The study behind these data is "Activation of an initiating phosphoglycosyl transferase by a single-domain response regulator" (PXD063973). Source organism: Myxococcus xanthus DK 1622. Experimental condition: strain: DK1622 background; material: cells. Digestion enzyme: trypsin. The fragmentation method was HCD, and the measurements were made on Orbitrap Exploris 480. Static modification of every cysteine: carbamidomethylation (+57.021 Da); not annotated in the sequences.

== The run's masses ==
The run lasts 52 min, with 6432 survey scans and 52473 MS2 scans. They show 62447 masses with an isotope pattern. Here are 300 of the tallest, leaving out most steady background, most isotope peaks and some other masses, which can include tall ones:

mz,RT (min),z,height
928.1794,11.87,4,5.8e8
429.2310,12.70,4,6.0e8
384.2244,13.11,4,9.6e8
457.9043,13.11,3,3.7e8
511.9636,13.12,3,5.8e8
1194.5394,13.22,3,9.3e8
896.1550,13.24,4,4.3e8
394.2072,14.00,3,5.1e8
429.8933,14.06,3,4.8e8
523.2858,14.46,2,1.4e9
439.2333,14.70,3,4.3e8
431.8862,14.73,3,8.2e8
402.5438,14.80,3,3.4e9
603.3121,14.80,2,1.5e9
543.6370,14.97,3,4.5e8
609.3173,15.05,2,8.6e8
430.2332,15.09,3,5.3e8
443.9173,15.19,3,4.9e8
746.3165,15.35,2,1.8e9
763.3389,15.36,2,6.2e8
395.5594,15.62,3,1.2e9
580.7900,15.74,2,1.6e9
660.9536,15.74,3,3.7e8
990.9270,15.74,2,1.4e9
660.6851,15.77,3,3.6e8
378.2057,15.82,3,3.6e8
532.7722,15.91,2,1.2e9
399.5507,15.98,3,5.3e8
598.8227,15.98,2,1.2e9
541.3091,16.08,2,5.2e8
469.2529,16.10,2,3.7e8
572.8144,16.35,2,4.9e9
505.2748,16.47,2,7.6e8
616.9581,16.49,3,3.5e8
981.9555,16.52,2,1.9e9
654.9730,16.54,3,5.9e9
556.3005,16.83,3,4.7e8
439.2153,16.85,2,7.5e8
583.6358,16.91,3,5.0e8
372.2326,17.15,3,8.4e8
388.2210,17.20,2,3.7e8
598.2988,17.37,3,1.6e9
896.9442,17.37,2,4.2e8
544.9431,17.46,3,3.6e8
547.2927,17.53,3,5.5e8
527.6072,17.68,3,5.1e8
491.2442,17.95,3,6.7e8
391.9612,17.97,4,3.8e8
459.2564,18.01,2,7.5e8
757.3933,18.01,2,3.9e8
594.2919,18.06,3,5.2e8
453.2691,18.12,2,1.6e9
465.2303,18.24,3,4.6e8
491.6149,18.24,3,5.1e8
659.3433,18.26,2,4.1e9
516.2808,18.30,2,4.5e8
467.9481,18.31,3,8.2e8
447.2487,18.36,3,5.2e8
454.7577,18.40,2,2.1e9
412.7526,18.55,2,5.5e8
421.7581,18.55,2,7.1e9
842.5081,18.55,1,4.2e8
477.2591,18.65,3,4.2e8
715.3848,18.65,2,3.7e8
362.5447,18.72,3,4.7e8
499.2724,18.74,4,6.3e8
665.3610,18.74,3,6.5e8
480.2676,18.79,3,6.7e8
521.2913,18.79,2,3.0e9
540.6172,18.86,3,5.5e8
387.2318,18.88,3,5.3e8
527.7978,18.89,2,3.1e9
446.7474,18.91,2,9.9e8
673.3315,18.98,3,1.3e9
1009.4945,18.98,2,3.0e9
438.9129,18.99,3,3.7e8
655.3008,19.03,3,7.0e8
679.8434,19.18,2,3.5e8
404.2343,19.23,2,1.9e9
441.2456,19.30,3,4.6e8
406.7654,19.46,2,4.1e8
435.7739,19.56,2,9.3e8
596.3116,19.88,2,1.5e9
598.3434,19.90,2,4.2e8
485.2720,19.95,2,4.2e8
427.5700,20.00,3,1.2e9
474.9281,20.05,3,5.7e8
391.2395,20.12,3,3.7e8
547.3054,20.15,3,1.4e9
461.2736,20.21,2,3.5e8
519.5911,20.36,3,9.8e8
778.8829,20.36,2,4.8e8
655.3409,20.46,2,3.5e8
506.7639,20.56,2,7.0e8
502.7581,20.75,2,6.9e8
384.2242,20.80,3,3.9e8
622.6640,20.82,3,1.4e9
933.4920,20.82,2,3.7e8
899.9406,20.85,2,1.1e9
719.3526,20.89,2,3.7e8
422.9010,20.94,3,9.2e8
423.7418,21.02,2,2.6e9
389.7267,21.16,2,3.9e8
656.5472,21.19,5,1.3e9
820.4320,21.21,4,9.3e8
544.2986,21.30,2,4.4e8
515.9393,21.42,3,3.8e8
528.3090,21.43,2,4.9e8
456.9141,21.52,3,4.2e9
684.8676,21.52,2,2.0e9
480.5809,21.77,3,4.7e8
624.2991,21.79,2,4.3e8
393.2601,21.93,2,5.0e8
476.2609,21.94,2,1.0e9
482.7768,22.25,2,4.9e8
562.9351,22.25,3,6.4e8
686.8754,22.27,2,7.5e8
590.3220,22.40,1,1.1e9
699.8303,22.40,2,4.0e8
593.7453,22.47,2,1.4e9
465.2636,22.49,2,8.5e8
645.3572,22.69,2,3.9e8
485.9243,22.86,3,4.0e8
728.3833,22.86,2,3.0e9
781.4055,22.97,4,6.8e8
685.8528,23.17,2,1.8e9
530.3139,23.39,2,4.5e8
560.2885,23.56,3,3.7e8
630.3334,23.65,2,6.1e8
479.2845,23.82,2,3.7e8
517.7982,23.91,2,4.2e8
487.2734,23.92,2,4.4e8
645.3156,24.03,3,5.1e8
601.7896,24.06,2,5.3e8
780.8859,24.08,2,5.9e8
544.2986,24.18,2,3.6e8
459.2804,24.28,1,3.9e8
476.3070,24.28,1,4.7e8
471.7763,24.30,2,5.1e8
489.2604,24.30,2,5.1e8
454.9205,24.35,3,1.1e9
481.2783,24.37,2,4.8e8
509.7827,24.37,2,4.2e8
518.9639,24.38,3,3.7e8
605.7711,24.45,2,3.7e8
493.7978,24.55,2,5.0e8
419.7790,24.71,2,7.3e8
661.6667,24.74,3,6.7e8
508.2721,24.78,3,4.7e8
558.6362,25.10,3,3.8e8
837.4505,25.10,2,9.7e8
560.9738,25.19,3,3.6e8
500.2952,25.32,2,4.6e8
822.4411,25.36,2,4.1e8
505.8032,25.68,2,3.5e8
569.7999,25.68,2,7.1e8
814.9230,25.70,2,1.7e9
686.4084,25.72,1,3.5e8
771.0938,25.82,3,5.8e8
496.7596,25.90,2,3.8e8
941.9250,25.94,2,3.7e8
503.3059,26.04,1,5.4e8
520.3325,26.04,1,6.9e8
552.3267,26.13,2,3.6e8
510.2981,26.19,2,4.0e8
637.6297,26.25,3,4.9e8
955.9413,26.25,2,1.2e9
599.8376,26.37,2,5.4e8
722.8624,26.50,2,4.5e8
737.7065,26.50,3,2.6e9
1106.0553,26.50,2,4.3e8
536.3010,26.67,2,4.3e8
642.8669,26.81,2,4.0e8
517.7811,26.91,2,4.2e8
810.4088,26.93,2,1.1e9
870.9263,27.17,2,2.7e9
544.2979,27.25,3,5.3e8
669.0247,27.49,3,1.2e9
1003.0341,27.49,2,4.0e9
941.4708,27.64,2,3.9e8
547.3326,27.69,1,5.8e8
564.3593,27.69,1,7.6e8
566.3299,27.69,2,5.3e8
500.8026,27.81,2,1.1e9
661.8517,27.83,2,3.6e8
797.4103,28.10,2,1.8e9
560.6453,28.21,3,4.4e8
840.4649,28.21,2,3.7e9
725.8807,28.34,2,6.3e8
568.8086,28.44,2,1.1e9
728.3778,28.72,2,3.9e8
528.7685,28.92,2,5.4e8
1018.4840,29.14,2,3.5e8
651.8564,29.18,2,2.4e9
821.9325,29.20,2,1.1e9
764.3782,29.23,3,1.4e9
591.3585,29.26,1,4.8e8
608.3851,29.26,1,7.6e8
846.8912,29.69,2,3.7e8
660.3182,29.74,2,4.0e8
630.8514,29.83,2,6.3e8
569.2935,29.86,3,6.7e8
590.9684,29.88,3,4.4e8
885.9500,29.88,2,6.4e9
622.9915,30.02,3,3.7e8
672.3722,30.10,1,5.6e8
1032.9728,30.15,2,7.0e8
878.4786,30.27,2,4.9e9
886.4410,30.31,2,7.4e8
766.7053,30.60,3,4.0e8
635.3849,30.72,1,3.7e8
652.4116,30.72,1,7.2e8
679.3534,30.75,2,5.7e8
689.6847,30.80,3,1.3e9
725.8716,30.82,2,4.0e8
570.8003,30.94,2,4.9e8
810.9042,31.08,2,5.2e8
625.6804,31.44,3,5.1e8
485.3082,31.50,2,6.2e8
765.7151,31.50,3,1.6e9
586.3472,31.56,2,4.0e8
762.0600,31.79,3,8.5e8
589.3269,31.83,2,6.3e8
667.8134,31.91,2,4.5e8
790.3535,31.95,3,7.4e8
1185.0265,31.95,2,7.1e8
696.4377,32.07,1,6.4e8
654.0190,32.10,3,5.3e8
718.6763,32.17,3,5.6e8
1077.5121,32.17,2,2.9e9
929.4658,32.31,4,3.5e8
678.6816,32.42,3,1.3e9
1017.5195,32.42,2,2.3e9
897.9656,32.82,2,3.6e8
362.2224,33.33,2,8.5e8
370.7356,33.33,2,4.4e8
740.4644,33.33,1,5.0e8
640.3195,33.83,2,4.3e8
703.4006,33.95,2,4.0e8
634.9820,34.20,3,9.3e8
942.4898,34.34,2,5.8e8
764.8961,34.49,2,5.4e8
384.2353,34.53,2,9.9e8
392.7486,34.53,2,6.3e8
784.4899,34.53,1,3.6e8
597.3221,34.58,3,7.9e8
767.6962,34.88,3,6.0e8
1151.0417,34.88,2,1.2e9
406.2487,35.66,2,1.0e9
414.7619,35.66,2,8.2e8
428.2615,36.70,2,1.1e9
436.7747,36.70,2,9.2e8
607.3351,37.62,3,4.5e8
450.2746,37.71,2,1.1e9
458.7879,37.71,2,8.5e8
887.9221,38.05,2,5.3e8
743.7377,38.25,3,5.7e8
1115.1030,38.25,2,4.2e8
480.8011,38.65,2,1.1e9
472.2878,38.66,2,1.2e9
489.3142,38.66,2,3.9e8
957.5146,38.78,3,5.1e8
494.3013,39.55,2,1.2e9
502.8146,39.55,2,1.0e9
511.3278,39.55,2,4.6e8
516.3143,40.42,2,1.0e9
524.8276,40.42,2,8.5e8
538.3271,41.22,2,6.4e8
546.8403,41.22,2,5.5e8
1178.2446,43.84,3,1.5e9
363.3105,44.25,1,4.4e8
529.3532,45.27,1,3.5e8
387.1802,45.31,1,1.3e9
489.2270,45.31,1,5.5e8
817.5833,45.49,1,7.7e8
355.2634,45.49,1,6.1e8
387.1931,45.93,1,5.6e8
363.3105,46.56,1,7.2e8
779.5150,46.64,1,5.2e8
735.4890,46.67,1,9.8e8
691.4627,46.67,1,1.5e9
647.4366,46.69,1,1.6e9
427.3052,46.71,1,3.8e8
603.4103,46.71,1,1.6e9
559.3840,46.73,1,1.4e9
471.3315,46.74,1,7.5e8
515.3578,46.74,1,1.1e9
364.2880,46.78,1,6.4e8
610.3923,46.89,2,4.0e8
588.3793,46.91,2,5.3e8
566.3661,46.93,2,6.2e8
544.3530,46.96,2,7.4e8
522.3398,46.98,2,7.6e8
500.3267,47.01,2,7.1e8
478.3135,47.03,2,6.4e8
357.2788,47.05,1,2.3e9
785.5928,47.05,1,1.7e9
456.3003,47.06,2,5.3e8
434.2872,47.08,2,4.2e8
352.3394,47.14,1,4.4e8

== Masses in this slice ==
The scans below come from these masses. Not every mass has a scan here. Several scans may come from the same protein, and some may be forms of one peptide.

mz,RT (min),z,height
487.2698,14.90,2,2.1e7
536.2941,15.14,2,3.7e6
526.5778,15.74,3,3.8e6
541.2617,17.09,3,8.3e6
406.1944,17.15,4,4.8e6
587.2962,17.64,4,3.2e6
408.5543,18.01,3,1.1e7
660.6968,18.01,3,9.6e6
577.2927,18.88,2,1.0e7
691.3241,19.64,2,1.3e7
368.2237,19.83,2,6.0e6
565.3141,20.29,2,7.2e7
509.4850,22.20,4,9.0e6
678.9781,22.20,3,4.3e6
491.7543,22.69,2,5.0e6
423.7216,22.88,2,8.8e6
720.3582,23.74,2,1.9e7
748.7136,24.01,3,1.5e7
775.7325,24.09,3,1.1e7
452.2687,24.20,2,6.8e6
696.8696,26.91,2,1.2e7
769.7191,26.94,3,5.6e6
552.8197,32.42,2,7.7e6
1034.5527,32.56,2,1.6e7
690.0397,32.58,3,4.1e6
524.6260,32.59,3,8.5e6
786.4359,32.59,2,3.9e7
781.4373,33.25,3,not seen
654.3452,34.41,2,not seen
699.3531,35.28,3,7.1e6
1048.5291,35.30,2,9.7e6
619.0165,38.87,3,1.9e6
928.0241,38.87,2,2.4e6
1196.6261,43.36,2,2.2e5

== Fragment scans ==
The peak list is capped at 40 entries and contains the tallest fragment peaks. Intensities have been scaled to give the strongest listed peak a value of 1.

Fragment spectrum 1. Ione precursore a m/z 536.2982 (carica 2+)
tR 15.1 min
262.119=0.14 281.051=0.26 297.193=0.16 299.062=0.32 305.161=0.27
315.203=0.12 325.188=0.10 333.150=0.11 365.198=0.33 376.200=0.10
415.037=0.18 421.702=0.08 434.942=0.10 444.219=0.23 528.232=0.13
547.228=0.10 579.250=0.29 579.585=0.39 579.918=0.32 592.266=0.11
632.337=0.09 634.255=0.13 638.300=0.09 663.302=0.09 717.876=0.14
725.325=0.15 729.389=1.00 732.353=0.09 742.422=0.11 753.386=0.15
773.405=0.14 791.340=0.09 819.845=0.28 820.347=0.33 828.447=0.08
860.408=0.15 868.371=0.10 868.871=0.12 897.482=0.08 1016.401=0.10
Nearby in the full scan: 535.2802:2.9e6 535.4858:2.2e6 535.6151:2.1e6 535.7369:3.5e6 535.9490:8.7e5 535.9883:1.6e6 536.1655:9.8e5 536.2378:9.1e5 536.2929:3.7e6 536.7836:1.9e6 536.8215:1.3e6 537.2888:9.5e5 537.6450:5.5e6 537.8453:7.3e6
Sequence: VGSVPGVAETR
Confidence in the match: 0.80
Protein: MIP18 family-like domain-containing protein (MXAN_1158, Q1DD55), if the peptide is right
Ion assignments:
y6+: 632.34
y7+: 729.39
y7++: 365.20
b4-H2O+: 325.19

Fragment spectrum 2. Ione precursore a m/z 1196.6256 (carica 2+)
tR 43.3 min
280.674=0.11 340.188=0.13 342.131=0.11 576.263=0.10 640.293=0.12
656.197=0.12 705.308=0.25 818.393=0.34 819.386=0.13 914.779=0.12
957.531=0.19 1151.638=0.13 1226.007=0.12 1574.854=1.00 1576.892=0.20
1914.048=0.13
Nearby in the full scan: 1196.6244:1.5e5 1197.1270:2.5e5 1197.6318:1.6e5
Sequence: TVYDPEIPVNIVELGLVYACK
Confidence in the match: 0.60
Protein: MIP18 family-like domain-containing protein (MXAN_1158, Q1DD55), if the peptide is right
Ion assignments:
y14+: 1574.85
y17+: 1914.05
y17++: 957.53
b5+: 576.26
b6+: 705.31
b7+: 818.39
internal-PEI: 340.19
internal-DPE: 342.13

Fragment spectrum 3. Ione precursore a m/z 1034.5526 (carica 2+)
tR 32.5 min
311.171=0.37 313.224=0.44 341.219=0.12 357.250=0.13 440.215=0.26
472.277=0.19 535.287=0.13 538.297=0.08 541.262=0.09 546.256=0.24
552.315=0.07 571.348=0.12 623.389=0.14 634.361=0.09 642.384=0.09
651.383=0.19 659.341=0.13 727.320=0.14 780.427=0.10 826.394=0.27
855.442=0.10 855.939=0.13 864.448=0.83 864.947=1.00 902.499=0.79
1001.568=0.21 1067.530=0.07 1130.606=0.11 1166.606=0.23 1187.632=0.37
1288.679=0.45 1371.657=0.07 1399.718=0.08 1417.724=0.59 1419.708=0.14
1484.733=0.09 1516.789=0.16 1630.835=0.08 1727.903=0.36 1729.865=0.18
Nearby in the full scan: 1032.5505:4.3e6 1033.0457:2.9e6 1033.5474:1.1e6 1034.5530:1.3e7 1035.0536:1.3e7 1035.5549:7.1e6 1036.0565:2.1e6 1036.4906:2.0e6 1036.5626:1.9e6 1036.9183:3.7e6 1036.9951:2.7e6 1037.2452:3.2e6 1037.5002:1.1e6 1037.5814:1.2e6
Sequence: LGGLPNVETGEVPYAVDIPK
Confidence in the match: 0.99
Protein: Cytochrome d ubiquinol oxidase, subunit I (cydA, Q1CX46)
Ion assignments:
y3+: 357.25
y4+: 472.28
y5+: 571.35
y6+: 642.38
y8+: 902.50
y9+: 1001.57
y10+: 1130.61
y11+: 1187.63
y12+: 1288.68
y13+: 1417.72
y14+: 1516.79
y15+: 1630.84
y16++: 864.45
b4+: 341.22
b6+: 552.32
b7+: 651.38
b8+: 780.43
b11+: 1067.53
b12+: 1166.61
y13-H2O+: 1399.72
y16-H2O++: 855.44
y16-NH3++: 855.94
b6-NH3+: 535.29
b7-NH3+: 634.36
a4+: 313.22
a7+: 623.39
internal-PNV: 311.17
internal-PNVE: 440.22
internal-PNVET: 541.26
internal-PYAVD: 546.26
internal-PYAVDI: 659.34
y16++ iso1: 864.95

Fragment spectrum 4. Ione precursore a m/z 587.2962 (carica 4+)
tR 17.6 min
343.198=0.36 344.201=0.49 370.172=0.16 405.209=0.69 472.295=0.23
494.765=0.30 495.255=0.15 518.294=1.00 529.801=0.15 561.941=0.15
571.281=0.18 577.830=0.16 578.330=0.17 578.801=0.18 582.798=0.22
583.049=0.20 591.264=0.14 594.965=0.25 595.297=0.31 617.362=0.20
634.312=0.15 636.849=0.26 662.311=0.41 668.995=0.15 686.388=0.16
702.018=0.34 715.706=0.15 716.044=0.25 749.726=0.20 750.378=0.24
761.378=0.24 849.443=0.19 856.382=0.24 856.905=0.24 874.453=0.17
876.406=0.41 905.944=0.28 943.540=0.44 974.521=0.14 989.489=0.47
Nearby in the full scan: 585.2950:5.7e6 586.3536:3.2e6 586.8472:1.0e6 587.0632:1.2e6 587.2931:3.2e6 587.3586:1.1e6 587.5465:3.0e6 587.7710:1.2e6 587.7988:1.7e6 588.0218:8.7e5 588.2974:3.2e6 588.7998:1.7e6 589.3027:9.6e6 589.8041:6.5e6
Sequence: EIVGHEN(+0.98)GGDVHKVGEAVITER
Confidence in the match: 0.65
Protein: DUF1521 domain-containing protein (MXAN_2458, Q1D9J5), if the peptide is right
Ion assignments:
y3+: 405.21
y4+: 518.29
y5+: 617.36
y17++: 905.94
y19+++: 669.00
y20+++: 702.02
b17-NH3++: 856.91
parent-H2O++++: 582.80
parent-H2O++++ iso1: 583.05

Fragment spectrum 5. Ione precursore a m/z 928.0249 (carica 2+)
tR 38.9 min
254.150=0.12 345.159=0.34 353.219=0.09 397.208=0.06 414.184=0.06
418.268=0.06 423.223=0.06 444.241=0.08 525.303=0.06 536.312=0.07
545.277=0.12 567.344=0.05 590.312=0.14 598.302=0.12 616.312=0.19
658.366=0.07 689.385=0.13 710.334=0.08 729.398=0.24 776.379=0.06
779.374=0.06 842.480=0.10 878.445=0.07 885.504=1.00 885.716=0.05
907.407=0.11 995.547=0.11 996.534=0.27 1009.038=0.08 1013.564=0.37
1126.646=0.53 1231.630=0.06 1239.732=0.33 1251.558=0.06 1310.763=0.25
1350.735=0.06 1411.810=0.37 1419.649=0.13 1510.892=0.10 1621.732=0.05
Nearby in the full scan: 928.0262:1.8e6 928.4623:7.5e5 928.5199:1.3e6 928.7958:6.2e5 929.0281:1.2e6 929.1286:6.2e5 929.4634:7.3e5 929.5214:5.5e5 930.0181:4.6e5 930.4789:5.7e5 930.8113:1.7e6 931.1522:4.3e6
Sequence: LACVTALLQPVVGDLSAK
Confidence in the match: 0.99
Protein: Cytochrome d ubiquinol oxidase, subunit I (cydA, Q1CX46)
Ion assignments:
y4+: 418.27
y6+: 590.31
y7+: 689.39
y9+: 885.50
y10+: 1013.56
y11+: 1126.65
y12+: 1239.73
y13+: 1310.76
y14+: 1411.81
y15+: 1510.89
b3+: 345.16
b5+: 545.28
b6+: 616.31
b7+: 729.40
b8+: 842.48
y10-H2O+: 995.55
y10-NH3+: 996.53
b6-H2O+: 598.30
internal-PVVG: 353.22

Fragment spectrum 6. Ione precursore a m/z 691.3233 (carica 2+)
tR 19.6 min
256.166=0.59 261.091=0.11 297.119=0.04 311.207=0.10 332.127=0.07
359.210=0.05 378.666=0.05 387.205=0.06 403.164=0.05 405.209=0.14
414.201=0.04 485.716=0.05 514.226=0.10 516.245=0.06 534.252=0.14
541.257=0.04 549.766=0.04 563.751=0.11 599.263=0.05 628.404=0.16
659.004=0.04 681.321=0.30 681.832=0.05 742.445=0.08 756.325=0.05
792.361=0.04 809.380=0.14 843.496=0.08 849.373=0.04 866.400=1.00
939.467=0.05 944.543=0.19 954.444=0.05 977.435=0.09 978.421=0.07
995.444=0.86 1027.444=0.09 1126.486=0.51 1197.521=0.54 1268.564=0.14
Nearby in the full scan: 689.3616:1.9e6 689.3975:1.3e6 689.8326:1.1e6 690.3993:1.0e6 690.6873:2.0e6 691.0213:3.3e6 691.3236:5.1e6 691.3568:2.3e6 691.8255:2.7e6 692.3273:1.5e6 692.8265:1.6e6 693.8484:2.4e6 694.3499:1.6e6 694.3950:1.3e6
Sequence: LAAMEGQFETER
Confidence in the match: 0.99
Protein: Cytochrome d ubiquinol oxidase, subunit I (cydA, Q1CX46)
Ion assignments:
y3+: 405.21
y4+: 534.25
y5+: 681.32
y6+: 809.38
y7+: 866.40
y8+: 995.44
y9+: 1126.49
y9++: 563.75
y10+: 1197.52
y10++: 599.26
y11+: 1268.56
b3+: 256.17
b4+: 387.21
b5+: 516.25
b9+: 977.44
y7-NH3+: 849.37
y8-NH3+: 978.42
a4+: 359.21
internal-ME: 261.09
internal-AME: 332.13
internal-AAME: 403.16
Further peaks fit a co-eluting peptide: KAHAMGCVDGVTTNPSLLAK, 3+, precursor 690.69. Ions: y6+ 628.40, y7+ 742.45, b7+ 756.33, y8+ 843.50, y9+ 944.54, b10+ 1027.44

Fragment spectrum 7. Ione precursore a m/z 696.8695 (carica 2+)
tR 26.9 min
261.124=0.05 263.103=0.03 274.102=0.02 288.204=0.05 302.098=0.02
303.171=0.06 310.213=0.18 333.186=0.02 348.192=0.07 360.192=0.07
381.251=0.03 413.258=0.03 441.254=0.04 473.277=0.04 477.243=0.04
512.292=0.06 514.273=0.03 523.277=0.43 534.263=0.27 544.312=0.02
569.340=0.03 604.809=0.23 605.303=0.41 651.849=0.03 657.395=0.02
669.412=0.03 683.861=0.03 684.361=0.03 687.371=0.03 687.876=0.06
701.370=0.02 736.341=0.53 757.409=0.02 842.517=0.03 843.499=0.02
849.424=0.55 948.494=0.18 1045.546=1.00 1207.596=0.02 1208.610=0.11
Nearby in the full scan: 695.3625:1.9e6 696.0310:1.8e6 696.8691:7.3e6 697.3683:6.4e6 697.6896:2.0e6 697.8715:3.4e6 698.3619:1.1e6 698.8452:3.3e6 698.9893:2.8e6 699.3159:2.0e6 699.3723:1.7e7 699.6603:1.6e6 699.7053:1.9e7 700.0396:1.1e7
Sequence: ALYPVIMAGGSGTR
Confidence in the match: 0.99
Protein: mannose-1-phosphate guanylyltransferase (MXAN_6501, Q1CY99)
Ion assignments:
y3+: 333.19
y5+: 477.24
y6+: 534.26
y7+: 605.30
y8+: 736.34
y9+: 849.42
y10+: 948.49
y11+: 1045.55
y11++: 523.28
y12+: 1208.61
y12++: 604.81
b3+: 348.19
b5+: 544.31
b6+: 657.40
y11-H2O++: 514.27
internal-YP: 261.12
internal-PVI: 310.21
internal-YPV: 360.19
internal-PVIM: 441.25
internal-LYPV: 473.28
internal-PVIMA: 512.29

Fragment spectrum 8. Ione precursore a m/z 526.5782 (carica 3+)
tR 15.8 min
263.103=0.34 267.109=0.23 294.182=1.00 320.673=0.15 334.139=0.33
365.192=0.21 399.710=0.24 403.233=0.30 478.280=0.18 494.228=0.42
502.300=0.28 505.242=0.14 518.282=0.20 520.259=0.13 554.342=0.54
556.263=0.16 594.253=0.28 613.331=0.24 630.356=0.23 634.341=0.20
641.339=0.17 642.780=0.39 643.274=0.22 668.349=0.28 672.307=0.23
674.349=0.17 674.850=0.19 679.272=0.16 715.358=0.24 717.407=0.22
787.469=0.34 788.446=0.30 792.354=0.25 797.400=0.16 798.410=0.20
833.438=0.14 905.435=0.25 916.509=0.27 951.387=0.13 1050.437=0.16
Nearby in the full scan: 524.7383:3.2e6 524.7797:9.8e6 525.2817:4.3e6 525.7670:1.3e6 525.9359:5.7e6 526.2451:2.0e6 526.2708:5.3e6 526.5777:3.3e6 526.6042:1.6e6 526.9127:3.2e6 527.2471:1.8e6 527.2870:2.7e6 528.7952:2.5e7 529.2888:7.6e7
Sequence: PHVDESDGGKFDFK
Confidence in the match: 0.40
Protein: DUF1521 domain-containing protein (MXAN_2458, Q1D9J5), if the peptide is right
Ion assignments:
y2+: 294.18
y7+: 798.41
y7++: 399.71
y12++: 672.31
y13+++: 494.23
b12++: 642.78
y10-H2O++: 556.26

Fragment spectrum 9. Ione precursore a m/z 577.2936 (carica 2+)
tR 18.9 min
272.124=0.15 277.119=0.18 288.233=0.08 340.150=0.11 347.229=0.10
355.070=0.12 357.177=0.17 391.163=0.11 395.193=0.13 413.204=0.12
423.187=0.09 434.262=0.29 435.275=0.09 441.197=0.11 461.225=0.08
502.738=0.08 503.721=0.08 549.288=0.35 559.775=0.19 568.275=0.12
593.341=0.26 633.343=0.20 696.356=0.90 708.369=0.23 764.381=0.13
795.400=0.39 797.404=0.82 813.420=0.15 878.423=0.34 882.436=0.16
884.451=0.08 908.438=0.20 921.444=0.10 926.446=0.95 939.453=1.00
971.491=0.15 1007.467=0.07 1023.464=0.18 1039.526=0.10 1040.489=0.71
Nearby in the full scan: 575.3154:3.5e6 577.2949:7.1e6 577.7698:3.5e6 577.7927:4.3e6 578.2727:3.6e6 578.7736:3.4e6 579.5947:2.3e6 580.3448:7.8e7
Sequence: LNETFDSISK
Confidence in the match: 0.90
Protein: DUF1521 domain-containing protein (MXAN_2458, Q1D9J5)
Ion assignments:
y3+: 347.23
y4+: 434.26
y5+: 549.29
y6+: 696.36
y7+: 797.40
y8+: 926.45
y9+: 1040.49
b3+: 357.18
b9+: 1007.47
y8-H2O+: 908.44
y9-NH3+: 1023.46
b3-NH3+: 340.15
b4-NH3+: 441.20

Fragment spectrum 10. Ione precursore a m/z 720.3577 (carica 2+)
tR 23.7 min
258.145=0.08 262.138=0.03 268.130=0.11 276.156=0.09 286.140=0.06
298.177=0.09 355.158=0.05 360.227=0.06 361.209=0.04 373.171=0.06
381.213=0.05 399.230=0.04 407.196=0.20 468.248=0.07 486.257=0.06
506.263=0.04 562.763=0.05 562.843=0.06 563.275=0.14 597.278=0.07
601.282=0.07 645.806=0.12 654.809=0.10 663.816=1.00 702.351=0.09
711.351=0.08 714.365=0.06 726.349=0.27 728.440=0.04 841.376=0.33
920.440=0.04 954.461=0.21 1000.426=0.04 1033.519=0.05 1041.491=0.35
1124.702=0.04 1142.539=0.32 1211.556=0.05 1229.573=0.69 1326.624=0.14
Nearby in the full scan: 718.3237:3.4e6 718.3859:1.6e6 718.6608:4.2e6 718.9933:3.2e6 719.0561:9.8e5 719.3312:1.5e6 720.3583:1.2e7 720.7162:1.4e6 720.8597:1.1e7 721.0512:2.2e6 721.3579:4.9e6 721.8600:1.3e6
Sequence: LPSTSIDYGVMEK
Confidence in the match: 0.99
Protein: mannose-1-phosphate guanylyltransferase (MXAN_6501, Q1CY99)
Ion assignments:
y2+: 276.16
y3+: 407.20
y4+: 506.26
y6+: 726.35
y7+: 841.38
y8+: 954.46
y9+: 1041.49
y10+: 1142.54
y11+: 1229.57
y12+: 1326.62
y12++: 663.82
b3+: 298.18
b5+: 486.26
b7+: 714.37
b10+: 1033.52
y2-H2O+: 258.15
y10-H2O++: 562.76
y11-H2O+: 1211.56
y12-H2O++: 654.81
b4-H2O+: 381.21
b5-H2O+: 468.25
parent-H2O++: 711.35
internal-PST-H2O: 268.13
internal-PST: 286.14
internal-PSTS: 373.17
internal-PSTSID: 601.28

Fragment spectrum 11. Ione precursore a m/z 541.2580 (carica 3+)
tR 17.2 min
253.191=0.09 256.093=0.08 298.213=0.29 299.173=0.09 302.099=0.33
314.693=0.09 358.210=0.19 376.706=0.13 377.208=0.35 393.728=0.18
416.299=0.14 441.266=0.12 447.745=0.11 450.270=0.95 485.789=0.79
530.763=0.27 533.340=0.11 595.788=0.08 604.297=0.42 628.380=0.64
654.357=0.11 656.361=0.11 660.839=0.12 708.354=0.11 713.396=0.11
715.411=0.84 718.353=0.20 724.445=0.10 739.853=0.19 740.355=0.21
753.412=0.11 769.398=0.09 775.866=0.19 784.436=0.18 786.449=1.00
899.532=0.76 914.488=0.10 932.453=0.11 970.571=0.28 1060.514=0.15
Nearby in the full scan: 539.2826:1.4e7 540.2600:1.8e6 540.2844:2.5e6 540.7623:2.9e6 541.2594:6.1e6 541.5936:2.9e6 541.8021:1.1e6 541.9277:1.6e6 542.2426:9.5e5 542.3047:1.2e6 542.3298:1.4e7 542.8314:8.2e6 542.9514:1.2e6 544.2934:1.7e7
Sequence: ADDLFGAYDKNQHK
Confidence in the match: 0.99
Protein: DUF1521 domain-containing protein (MXAN_2458, Q1D9J5)
Ion assignments:
y6+: 769.40
y7+: 932.45
y9+: 1060.51
y9++: 530.76
y10++: 604.30
y11++: 660.84
y12++: 718.35
y13++: 775.87
b3+: 302.10
y10-NH3++: 595.79

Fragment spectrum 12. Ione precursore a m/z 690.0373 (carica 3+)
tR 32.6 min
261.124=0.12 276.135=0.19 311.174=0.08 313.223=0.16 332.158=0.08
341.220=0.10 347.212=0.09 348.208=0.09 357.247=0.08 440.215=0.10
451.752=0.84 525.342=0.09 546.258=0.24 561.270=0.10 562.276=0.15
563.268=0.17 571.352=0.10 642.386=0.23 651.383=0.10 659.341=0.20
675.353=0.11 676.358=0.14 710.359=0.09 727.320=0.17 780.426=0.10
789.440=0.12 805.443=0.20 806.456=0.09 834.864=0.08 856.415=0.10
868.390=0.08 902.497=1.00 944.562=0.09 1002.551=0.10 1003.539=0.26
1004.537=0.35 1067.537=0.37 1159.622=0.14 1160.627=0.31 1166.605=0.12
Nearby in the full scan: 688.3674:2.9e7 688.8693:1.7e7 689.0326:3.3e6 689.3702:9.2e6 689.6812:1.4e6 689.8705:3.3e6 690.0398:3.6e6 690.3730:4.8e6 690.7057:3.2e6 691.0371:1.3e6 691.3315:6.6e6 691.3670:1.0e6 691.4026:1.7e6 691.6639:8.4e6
Same neutral mass as scan 3, at another charge and at about the same time. Shared peaks include scan 3's b7+, b8+, b11+, b12+, y3+, y5+, y6+ and y8+.
Sequence: LGGLPNVETGEVPYAVDIPK
Confidence in the match: 0.90
Protein: Cytochrome d ubiquinol oxidase, subunit I (cydA, Q1CX46)
Ion assignments:
y3+: 357.25
y5+: 571.35
y6+: 642.39
y7+: 805.44
y8+: 902.50
y8++: 451.75
b4+: 341.22
b7+: 651.38
b8+: 780.43
b11+: 1067.54
b12+: 1166.61
a4+: 313.22
internal-PY: 261.12
internal-PNV: 311.17
internal-PYA: 332.16
internal-PNVE: 440.22
internal-PYAVD: 546.26
internal-PYAVDI: 659.34

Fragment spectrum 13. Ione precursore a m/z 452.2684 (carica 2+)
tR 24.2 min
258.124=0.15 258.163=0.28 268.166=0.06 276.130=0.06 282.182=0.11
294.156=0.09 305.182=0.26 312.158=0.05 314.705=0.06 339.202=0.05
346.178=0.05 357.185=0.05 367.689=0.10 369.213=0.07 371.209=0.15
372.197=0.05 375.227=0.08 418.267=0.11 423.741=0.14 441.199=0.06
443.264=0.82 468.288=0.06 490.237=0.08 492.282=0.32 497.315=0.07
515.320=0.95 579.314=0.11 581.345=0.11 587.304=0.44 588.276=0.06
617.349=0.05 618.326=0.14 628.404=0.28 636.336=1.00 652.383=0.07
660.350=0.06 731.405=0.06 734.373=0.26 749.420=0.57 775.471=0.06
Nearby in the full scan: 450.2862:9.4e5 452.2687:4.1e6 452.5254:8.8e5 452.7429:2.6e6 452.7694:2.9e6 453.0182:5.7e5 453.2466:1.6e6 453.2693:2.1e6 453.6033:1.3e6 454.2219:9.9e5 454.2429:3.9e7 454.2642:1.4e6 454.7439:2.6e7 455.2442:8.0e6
Sequence: QFLPLASK
Confidence in the match: 0.99
Protein: mannose-1-phosphate guanylyltransferase (MXAN_6501, Q1CY99)
Ion assignments:
y3+: 305.18
y4+: 418.27
y5+: 515.32
y5++: 258.16
y6+: 628.40
y6++: 314.71
y7+: 775.47
b2-H2O+: 258.12
b3-H2O+: 371.21
b5-H2O+: 581.35
b6-H2O+: 652.38
parent-H2O++: 443.26
internal-PLA: 282.18
internal-PLAS: 369.21

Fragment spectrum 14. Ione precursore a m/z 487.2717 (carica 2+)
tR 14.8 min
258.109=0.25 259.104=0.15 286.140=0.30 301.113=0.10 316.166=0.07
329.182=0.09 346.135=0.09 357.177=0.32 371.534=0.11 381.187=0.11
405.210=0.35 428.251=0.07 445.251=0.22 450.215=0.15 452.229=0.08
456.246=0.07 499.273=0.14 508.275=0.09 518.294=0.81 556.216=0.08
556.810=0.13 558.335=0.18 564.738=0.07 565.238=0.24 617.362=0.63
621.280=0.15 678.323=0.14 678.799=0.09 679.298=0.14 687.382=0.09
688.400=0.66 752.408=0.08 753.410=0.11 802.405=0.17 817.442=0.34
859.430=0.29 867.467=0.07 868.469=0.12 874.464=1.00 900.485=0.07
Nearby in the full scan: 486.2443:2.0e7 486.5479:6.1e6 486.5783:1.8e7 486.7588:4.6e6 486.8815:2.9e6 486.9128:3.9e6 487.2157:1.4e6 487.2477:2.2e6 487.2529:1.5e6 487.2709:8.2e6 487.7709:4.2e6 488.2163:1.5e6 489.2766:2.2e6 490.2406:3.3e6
Sequence: VGEAVITER
Confidence in the match: 0.90
Protein: DUF1521 domain-containing protein (MXAN_2458, Q1D9J5)
Ion assignments:
y3+: 405.21
y4+: 518.29
y5+: 617.36
y6+: 688.40
y7+: 817.44
y8+: 874.46
b3+: 286.14
b4+: 357.18
b5+: 456.25
a4+: 329.18
a5+: 428.25
internal-GEA: 258.11

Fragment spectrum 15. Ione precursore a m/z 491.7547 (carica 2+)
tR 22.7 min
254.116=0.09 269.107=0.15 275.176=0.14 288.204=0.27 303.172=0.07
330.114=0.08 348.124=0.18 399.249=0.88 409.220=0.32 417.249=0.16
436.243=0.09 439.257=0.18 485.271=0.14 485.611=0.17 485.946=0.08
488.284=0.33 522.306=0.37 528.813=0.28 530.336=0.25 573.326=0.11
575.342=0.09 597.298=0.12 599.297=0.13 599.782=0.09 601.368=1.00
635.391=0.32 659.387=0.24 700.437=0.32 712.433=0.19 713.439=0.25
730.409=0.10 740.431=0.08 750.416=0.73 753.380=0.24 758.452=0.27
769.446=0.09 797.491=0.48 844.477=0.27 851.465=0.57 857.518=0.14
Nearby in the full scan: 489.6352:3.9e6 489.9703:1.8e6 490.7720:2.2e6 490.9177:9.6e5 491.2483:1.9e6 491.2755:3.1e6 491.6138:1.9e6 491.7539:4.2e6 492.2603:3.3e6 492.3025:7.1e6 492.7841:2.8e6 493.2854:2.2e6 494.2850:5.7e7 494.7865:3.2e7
Sequence: MTDLLYAR
Confidence in the match: 0.99
Protein: Cytochrome d ubiquinol oxidase, subunit I (cydA, Q1CX46)
Ion assignments:
y3+: 409.22
y4+: 522.31
y5+: 635.39
y6+: 750.42
y7+: 851.47
b3+: 348.12
b3-H2O+: 330.11

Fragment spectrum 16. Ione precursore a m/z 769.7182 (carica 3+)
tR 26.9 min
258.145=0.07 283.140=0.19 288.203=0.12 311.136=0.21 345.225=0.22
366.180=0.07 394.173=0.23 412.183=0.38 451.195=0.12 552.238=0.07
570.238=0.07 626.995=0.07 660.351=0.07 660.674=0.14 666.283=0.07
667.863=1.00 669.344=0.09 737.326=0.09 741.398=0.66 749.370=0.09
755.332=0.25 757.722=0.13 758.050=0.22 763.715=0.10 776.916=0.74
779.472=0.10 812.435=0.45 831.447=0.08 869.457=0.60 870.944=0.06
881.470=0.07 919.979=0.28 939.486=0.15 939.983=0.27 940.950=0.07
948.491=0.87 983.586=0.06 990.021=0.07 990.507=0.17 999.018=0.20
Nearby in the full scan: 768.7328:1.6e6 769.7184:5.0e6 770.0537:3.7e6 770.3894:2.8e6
Sequence: (-17.03)-QAGATGTNAAFPAERPNPLDAVR
Confidence in the match: 0.90
Protein: DUF1521 domain-containing protein (MXAN_2458, Q1D9J5)
Ion assignments:
y3+: 345.23
y12++: 667.86
y13++: 741.40
y14++: 776.92
y15++: 812.44
y16++: 869.46
y17++: 919.98
y18++: 948.49
y19++: 999.02
b4+: 311.14
b5+: 412.18
b9+: 755.33
y18-H2O++: 939.49
y18-NH3++: 939.98
y19-NH3++: 990.51
b5-H2O+: 394.17
b6-H2O+: 451.20
b7-H2O+: 552.24
b8-H2O+: 666.28
b9-H2O+: 737.33
a4+: 283.14
parent-H2O+++: 763.72

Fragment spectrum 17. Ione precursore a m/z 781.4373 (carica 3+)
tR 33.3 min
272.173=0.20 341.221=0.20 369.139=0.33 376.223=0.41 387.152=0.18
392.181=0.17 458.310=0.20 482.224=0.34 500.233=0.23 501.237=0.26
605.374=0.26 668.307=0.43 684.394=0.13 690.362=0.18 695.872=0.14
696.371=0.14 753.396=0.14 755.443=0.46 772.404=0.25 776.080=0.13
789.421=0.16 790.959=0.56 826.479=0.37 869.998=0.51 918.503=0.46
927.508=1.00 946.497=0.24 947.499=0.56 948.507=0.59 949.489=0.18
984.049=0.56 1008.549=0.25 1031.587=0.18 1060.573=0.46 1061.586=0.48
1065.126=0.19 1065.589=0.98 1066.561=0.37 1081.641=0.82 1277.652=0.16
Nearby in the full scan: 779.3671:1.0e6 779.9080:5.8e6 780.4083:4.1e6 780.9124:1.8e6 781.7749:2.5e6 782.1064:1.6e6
Sequence: LVYLDSAATAQKPQAVIDALVR
Confidence in the match: 0.90
Protein: Cysteine desulfurase (sufS, Q1DD57)
Ion assignments:
y4+: 458.31
y10+: 1081.64
y11++: 605.37
y14++: 755.44
y15++: 790.96
y16++: 826.48
y17++: 870.00
y18++: 927.51
y19++: 984.05
y20++: 1065.59
b3+: 376.22
y18-H2O++: 918.50
internal-YLD: 392.18

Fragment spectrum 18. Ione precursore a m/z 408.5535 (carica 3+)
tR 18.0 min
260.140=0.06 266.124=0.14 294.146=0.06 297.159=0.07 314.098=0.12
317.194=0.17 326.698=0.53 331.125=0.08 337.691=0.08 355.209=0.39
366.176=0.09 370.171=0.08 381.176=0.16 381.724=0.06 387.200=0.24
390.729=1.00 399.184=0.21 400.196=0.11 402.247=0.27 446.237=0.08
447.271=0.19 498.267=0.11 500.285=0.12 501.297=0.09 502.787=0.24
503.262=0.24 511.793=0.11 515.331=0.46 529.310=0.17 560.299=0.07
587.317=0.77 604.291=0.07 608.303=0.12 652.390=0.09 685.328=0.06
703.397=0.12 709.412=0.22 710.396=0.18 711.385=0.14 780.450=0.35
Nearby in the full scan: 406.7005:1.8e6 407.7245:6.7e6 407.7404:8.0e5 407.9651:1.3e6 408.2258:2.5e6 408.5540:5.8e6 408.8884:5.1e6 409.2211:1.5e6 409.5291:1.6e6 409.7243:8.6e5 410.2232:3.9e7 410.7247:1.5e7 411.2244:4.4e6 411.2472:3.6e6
Sequence: SNEIAGHLNLR
Confidence in the match: 0.99
Protein: Acyl carier protein (MXAN_3946, Q1D5E7)
Ion assignments:
y3+: 402.25
y4+: 515.33
y5+: 652.39
y5++: 326.70
y6+: 709.41
y6++: 355.21
y7+: 780.45
y7++: 390.73
y8++: 447.27
y9++: 511.79
b3+: 331.13
y9-H2O++: 502.79
y10-NH3++: 560.30
b3-NH3+: 314.10
internal-AGH: 266.12

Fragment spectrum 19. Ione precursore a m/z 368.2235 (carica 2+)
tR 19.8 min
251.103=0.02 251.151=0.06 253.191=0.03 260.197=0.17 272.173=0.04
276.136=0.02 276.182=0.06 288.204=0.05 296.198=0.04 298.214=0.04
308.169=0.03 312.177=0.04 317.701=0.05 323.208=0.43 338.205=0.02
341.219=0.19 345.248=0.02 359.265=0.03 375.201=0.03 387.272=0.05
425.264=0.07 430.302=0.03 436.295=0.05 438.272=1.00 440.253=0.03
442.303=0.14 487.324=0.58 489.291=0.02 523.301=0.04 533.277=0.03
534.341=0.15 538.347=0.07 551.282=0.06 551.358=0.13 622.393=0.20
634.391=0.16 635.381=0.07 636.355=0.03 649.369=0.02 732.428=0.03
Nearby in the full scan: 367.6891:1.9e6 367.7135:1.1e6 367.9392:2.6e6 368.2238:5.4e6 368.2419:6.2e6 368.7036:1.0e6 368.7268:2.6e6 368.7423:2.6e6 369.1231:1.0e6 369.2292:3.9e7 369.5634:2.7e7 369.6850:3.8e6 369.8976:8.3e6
Sequence: TFGAVLK
Confidence in the match: 0.99
Protein: mannose-1-phosphate guanylyltransferase (MXAN_6501, Q1CY99)
Ion assignments:
y2+: 260.20
y3+: 359.27
y4+: 430.30
y5+: 487.32
y6+: 634.39
y6++: 317.70
internal-FGA: 276.14
internal-GAVL: 341.22
internal-FGAV: 375.20

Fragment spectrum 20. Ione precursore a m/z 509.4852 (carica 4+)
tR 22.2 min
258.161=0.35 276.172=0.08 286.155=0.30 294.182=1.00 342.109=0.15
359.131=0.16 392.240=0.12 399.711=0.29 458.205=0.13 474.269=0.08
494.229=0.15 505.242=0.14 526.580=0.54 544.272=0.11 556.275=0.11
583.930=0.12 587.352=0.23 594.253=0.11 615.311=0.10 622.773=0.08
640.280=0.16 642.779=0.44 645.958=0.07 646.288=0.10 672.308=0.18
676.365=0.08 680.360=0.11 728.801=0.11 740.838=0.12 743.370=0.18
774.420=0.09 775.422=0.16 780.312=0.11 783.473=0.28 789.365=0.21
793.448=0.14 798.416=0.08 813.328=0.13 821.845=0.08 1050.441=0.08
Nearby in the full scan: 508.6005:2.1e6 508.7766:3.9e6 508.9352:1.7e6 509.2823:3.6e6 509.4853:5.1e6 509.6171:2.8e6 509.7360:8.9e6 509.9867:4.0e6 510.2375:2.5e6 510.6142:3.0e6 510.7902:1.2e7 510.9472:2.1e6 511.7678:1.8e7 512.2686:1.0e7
Sequence: VWGDPHVDESDGGKFDFK
Confidence in the match: 0.99
Protein: DUF1521 domain-containing protein (MXAN_2458, Q1D9J5)
Ion assignments:
y2+: 294.18
y4+: 556.28
y7+: 798.42
y7++: 399.71
y11++: 622.77
y12++: 672.31
y13++: 740.84
y13+++: 494.23
y14++: 789.37
y14+++: 526.58
y16+++: 583.93
y17+++: 645.96
b2+: 286.16
b4+: 458.21
y2-H2O+: 276.17
a2+: 258.16
y17+++ iso1: 646.29

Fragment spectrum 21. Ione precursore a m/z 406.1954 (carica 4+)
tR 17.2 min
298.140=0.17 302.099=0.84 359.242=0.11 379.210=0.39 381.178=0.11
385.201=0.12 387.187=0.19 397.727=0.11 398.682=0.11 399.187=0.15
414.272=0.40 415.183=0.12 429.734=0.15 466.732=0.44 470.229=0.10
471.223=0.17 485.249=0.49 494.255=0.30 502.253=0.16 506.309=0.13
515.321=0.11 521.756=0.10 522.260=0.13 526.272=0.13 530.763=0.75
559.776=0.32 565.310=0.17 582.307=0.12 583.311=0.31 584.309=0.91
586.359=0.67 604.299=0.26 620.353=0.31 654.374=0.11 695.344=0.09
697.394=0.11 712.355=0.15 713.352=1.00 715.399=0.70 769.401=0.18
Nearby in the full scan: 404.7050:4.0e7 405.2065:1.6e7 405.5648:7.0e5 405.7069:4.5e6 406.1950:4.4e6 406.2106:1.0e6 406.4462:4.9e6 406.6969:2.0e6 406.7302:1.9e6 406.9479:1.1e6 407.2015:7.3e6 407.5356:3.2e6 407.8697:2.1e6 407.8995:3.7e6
Same neutral mass as scan 11, at another charge and at about the same time. Recurring here: scan 11's b3+, y6+, y9++ and y10++.
Sequence: ADDLFGAYDKNQHK
Confidence in the match: 0.99
Protein: DUF1521 domain-containing protein (MXAN_2458, Q1D9J5)
Ion assignments:
y4+: 526.27
y5+: 654.37
y6+: 769.40
y6++: 385.20
y7++: 466.73
y8++: 502.25
y9++: 530.76
y10++: 604.30
b3+: 302.10
b4+: 415.18
y9-H2O++: 521.76
a4+: 387.19

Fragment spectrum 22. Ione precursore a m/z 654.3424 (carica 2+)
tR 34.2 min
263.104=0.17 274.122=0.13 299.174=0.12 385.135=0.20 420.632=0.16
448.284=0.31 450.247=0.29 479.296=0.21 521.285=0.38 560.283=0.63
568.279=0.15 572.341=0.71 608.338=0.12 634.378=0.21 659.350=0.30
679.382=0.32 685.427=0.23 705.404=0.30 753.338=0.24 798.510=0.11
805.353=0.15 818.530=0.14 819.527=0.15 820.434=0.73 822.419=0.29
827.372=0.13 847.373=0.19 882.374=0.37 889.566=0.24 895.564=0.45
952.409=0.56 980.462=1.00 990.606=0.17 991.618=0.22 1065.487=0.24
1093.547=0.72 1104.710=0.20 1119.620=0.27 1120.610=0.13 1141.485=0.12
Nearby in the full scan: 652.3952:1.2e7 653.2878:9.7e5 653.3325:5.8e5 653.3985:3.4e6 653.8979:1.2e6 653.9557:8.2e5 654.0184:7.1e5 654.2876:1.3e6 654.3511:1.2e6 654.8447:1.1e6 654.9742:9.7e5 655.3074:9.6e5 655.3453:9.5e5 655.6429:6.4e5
Sequence: TLLCDALAGFAR
Confidence in the match: 0.99
Protein: HEAT repeat domain-containing protein (MXAN_3354, Q1D722)
Ion assignments:
y4+: 450.25
y5+: 521.29
y6+: 634.38
y7+: 705.40
y8+: 820.43
y9+: 980.46
y10+: 1093.55

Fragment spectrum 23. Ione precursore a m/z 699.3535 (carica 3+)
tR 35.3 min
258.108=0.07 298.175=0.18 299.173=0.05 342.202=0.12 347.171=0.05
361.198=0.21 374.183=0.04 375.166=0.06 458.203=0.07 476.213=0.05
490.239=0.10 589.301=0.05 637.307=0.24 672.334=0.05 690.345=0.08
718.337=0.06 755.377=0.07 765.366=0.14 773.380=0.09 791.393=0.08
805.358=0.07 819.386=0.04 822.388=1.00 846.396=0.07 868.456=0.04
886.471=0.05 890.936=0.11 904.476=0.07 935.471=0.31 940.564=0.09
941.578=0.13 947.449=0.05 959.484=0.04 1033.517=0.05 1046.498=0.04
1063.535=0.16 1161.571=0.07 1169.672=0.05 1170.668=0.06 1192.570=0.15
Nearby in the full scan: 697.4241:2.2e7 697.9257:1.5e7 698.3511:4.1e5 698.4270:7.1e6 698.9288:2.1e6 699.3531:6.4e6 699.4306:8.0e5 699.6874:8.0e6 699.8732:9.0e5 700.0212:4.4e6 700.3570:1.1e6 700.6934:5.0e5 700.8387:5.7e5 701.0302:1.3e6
Sequence: ITTPGGYTIEQLGQFEWR
Confidence in the match: 0.99
Protein: DUF1521 domain-containing protein (MXAN_2458, Q1D9J5)
Ion assignments:
y2+: 361.20
y3+: 490.24
y4+: 637.31
y5+: 765.37
y6+: 822.39
y7+: 935.47
y8+: 1063.54
y9+: 1192.57
y15++: 890.94
b7+: 690.35
b8+: 791.39
b9+: 904.48
b10+: 1033.52
b11+: 1161.57
y5-H2O++: 374.18
y6-NH3+: 805.36
y8-NH3+: 1046.50
b3-H2O+: 298.18
b7-H2O+: 672.33
b8-H2O+: 773.38
b9-H2O+: 886.47
internal-EQ: 258.11
internal-QLG: 299.17
internal-PGGY: 375.17
internal-PGGYT: 476.21
internal-PGGYTI: 589.30

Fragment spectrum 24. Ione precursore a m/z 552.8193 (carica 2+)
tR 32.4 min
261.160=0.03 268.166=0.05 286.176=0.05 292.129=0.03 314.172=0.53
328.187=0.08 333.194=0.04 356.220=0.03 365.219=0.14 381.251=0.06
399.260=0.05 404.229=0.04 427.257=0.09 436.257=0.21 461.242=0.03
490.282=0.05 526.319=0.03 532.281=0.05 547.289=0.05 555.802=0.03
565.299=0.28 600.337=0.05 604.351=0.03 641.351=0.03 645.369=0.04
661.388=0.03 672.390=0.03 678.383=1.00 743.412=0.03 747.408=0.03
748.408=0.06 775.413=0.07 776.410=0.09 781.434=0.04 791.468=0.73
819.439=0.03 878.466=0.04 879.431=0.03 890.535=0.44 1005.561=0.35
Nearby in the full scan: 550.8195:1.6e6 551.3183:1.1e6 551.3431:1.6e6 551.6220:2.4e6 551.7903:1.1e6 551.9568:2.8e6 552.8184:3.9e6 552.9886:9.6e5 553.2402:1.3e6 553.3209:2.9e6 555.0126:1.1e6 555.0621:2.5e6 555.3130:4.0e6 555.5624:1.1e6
Sequence: VDVILEAFAK
Confidence in the match: 0.99
Protein: mannose-1-phosphate guanylyltransferase (MXAN_6501, Q1CY99)
Ion assignments:
y3+: 365.22
y4+: 436.26
y5+: 565.30
y6+: 678.38
y7+: 791.47
y8+: 890.54
y9+: 1005.56
b3+: 314.17
b4+: 427.26
y5-H2O+: 547.29
a3+: 286.18
a4+: 399.26
internal-DVI: 328.19
internal-ILE: 356.22
internal-LEAF: 461.24

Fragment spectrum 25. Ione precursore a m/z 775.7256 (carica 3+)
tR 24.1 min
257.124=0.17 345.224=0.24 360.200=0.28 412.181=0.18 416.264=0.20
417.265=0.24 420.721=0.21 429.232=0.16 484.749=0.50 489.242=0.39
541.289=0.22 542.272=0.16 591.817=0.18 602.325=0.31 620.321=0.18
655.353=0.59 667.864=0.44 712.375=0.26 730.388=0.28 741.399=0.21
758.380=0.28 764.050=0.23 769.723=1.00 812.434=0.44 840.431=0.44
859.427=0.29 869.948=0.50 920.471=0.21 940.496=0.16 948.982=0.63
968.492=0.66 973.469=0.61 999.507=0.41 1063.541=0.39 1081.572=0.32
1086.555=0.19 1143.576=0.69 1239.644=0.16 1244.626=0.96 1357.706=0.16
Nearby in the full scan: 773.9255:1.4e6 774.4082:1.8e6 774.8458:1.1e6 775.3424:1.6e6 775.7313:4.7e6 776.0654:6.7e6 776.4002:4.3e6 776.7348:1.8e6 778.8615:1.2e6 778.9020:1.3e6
Compared with scan 16, this peptide measures about 18.02 Da heavier. Shared peaks include that scan's y3+, y12++, y13++ and y15++.
Sequence: QAGATGTN(+0.98)AAFPAERPNPLDAVR
Confidence in the match: 0.90
Protein: DUF1521 domain-containing protein (MXAN_2458, Q1D9J5)
Ion assignments:
y3+: 345.22
y12++: 667.86
y13++: 741.40
y15++: 812.43
y16++: 869.95
y17++: 920.47
y18++: 948.98
y19++: 999.51
y21++: 1063.54
b3+: 257.12
b5-NH3+: 412.18
parent-H2O+++: 769.72

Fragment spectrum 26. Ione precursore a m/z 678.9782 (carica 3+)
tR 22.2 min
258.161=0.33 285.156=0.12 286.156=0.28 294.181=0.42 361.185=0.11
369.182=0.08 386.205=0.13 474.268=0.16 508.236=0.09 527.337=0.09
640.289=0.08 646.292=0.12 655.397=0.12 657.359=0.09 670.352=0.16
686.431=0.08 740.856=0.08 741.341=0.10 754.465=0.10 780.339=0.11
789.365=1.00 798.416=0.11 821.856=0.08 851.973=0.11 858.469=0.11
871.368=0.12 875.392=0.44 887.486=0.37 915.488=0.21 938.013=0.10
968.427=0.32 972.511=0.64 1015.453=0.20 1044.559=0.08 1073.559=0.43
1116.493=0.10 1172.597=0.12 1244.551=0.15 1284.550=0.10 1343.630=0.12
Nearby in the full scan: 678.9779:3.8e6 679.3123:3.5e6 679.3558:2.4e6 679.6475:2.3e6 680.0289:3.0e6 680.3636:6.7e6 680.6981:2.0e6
The same neutral mass as scan 20, at another charge and at about the same time. The peaks in common include scan 20's b2+, y2+, y7+ and y14++.
Sequence: VWGDPHVDESDGGKFDFK
Confidence in the match: 0.90
Protein: DUF1521 domain-containing protein (MXAN_2458, Q1D9J5)
Ion assignments:
y2+: 294.18
y7+: 798.42
y11+: 1244.55
y12+: 1343.63
y14++: 789.37
y16++: 875.39
y17++: 968.43
b2+: 286.16
b16++: 871.37
a2+: 258.16

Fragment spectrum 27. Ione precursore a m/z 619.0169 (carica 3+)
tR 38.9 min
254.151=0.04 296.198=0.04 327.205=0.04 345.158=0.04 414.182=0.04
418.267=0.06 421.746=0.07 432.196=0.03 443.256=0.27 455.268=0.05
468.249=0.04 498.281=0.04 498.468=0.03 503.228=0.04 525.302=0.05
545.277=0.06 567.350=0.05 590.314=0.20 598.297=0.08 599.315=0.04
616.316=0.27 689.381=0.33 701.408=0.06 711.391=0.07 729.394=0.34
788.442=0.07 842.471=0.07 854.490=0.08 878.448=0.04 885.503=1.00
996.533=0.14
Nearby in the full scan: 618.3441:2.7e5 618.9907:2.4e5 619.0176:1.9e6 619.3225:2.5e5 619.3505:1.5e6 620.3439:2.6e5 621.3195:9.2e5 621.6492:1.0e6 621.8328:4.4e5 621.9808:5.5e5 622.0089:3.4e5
Same neutral mass as scan 5, in a different charge state and at about the same time. Recurring here: scan 5's b5+, b6+, b7+, b8+, y4+, y6+, y7+ and y9+.
Sequence: LACVTALLQPVVGDLSAK
Confidence in the match: 0.99
Protein: Cytochrome d ubiquinol oxidase, subunit I (cydA, Q1CX46)
Ion assignments:
y4+: 418.27
y6+: 590.31
y7+: 689.38
y8+: 788.44
y9+: 885.50
y9++: 443.26
b3+: 345.16
b5+: 545.28
b6+: 616.32
b7+: 729.39
b8+: 842.47
y10-NH3+: 996.53
y10-H2O++: 498.28
b6-H2O+: 598.30
b7-H2O+: 711.39
internal-PVV: 296.20

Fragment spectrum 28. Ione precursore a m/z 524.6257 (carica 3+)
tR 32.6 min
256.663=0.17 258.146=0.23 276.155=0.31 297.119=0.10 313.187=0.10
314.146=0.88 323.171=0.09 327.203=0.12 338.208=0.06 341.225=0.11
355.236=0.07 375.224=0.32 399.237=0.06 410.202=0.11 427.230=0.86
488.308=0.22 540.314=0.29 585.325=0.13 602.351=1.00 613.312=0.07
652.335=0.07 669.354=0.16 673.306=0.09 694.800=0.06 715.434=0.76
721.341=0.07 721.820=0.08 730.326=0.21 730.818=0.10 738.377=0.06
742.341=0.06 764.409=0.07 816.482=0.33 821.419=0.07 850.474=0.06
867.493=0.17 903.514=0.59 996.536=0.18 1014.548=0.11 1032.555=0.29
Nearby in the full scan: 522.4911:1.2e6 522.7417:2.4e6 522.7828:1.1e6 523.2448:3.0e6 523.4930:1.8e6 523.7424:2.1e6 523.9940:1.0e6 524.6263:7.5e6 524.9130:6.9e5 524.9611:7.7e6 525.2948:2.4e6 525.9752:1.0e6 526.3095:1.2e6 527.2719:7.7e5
Sequence: NAQLIESTLNLVEK
Confidence in the match: 0.99
Protein: DUF1521 domain-containing protein (MXAN_2458, Q1D9J5)
Ion assignments:
y2+: 276.16
y3+: 375.22
y4+: 488.31
y5+: 602.35
y6+: 715.43
y7+: 816.48
y8+: 903.51
y9+: 1032.56
b3+: 314.15
b4+: 427.23
b5+: 540.31
b6+: 669.35
y2-H2O+: 258.15
y5-NH3+: 585.33
y9-H2O+: 1014.55
b3-NH3+: 297.12
b4-NH3+: 410.20
b6-NH3+: 652.34
b7-H2O+: 738.38
a4+: 399.24
internal-AQL: 313.19
internal-NLV: 327.20
internal-QLI: 355.24

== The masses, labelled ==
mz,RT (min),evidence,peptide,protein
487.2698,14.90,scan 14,VGEAVITER,DUF1521 domain-containing protein (Q1D9J5)
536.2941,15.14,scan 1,VGSVPGVAETR (uncertain),"MIP18 family-like domain-containing protein (Q1DD55), if the peptide is right"
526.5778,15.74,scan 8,PHVDESDGGKFDFK (only a guess),"DUF1521 domain-containing protein (Q1D9J5), if the peptide is right"
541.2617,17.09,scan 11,ADDLFGAYDKNQHK,DUF1521 domain-containing protein (Q1D9J5)
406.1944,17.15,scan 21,ADDLFGAYDKNQHK,DUF1521 domain-containing protein (Q1D9J5)
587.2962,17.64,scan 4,EIVGHEN(+0.98)GGDVHKVGEAVITER (uncertain),"DUF1521 domain-containing protein (Q1D9J5), if the peptide is right"
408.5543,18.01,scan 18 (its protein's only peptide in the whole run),SNEIAGHLNLR,Acyl carier protein (Q1D5E7) (rests on one peptide)
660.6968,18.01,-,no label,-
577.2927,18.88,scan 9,LNETFDSISK,DUF1521 domain-containing protein (Q1D9J5)
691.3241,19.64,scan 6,LAAMEGQFETER,cydA
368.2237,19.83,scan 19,TFGAVLK,mannose-1-phosphate guanylyltransferase (Q1CY99)
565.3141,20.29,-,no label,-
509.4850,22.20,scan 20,VWGDPHVDESDGGKFDFK,DUF1521 domain-containing protein (Q1D9J5)
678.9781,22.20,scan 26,VWGDPHVDESDGGKFDFK,DUF1521 domain-containing protein (Q1D9J5)
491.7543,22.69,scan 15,MTDLLYAR,cydA
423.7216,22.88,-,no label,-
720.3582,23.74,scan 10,LPSTSIDYGVMEK,mannose-1-phosphate guanylyltransferase (Q1CY99)
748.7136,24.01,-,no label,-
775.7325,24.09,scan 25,QAGATGTN(+0.98)AAFPAERPNPLDAVR,DUF1521 domain-containing protein (Q1D9J5)
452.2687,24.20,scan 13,QFLPLASK,mannose-1-phosphate guanylyltransferase (Q1CY99)
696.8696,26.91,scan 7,ALYPVIMAGGSGTR,mannose-1-phosphate guanylyltransferase (Q1CY99)
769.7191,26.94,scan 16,(-17.03)-QAGATGTNAAFPAERPNPLDAVR,DUF1521 domain-containing protein (Q1D9J5)
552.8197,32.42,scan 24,VDVILEAFAK,mannose-1-phosphate guanylyltransferase (Q1CY99)
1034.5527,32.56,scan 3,LGGLPNVETGEVPYAVDIPK,cydA
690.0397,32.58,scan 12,LGGLPNVETGEVPYAVDIPK,cydA
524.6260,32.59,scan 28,NAQLIESTLNLVEK,DUF1521 domain-containing protein (Q1D9J5)
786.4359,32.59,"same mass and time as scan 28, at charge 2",NAQLIESTLNLVEK,DUF1521 domain-containing protein (Q1D9J5)
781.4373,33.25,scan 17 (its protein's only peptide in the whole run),LVYLDSAATAQKPQAVIDALVR,sufS (rests on one peptide)
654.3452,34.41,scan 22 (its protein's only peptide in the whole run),TLLCDALAGFAR,HEAT repeat domain-containing protein (Q1D722) (rests on one peptide)
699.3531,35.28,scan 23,ITTPGGYTIEQLGQFEWR,DUF1521 domain-containing protein (Q1D9J5)
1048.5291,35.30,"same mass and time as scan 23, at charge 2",ITTPGGYTIEQLGQFEWR,DUF1521 domain-containing protein (Q1D9J5)
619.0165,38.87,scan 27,LACVTALLQPVVGDLSAK,cydA
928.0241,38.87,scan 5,LACVTALLQPVVGDLSAK,cydA
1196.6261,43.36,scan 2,TVYDPEIPVNIVELGLVYACK (uncertain),"MIP18 family-like domain-containing protein (Q1DD55), if the peptide is right"

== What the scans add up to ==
- Scans 3, 5, 6, 12, 15 and 27: 4 peptides of Cytochrome d ubiquinol oxidase, subunit I (cydA, Q1CX46). These scans cover residues 1-8, 222-239, 249-260 and 266-285 of its 445 residues.
- Scans 7, 10, 13, 19 and 24: 5 peptides of mannose-1-phosphate guanylyltransferase (MXAN_6501, Q1CY99). These scans cover residues 2-15, 27-34, 200-209, 229-235 and 241-253 of its 354 residues.
- Scans 9, 11, 14, 16, 20, 21, 23, 25, 26 and 28: 7 peptides of DUF1521 domain-containing protein (MXAN_2458, Q1D9J5). These scans cover residues 31-44, 72-94, 108-125, 136-153, 255-263, 312-321 and 340-353 of its 388 residues. Scans 4 and 8 may belong here too.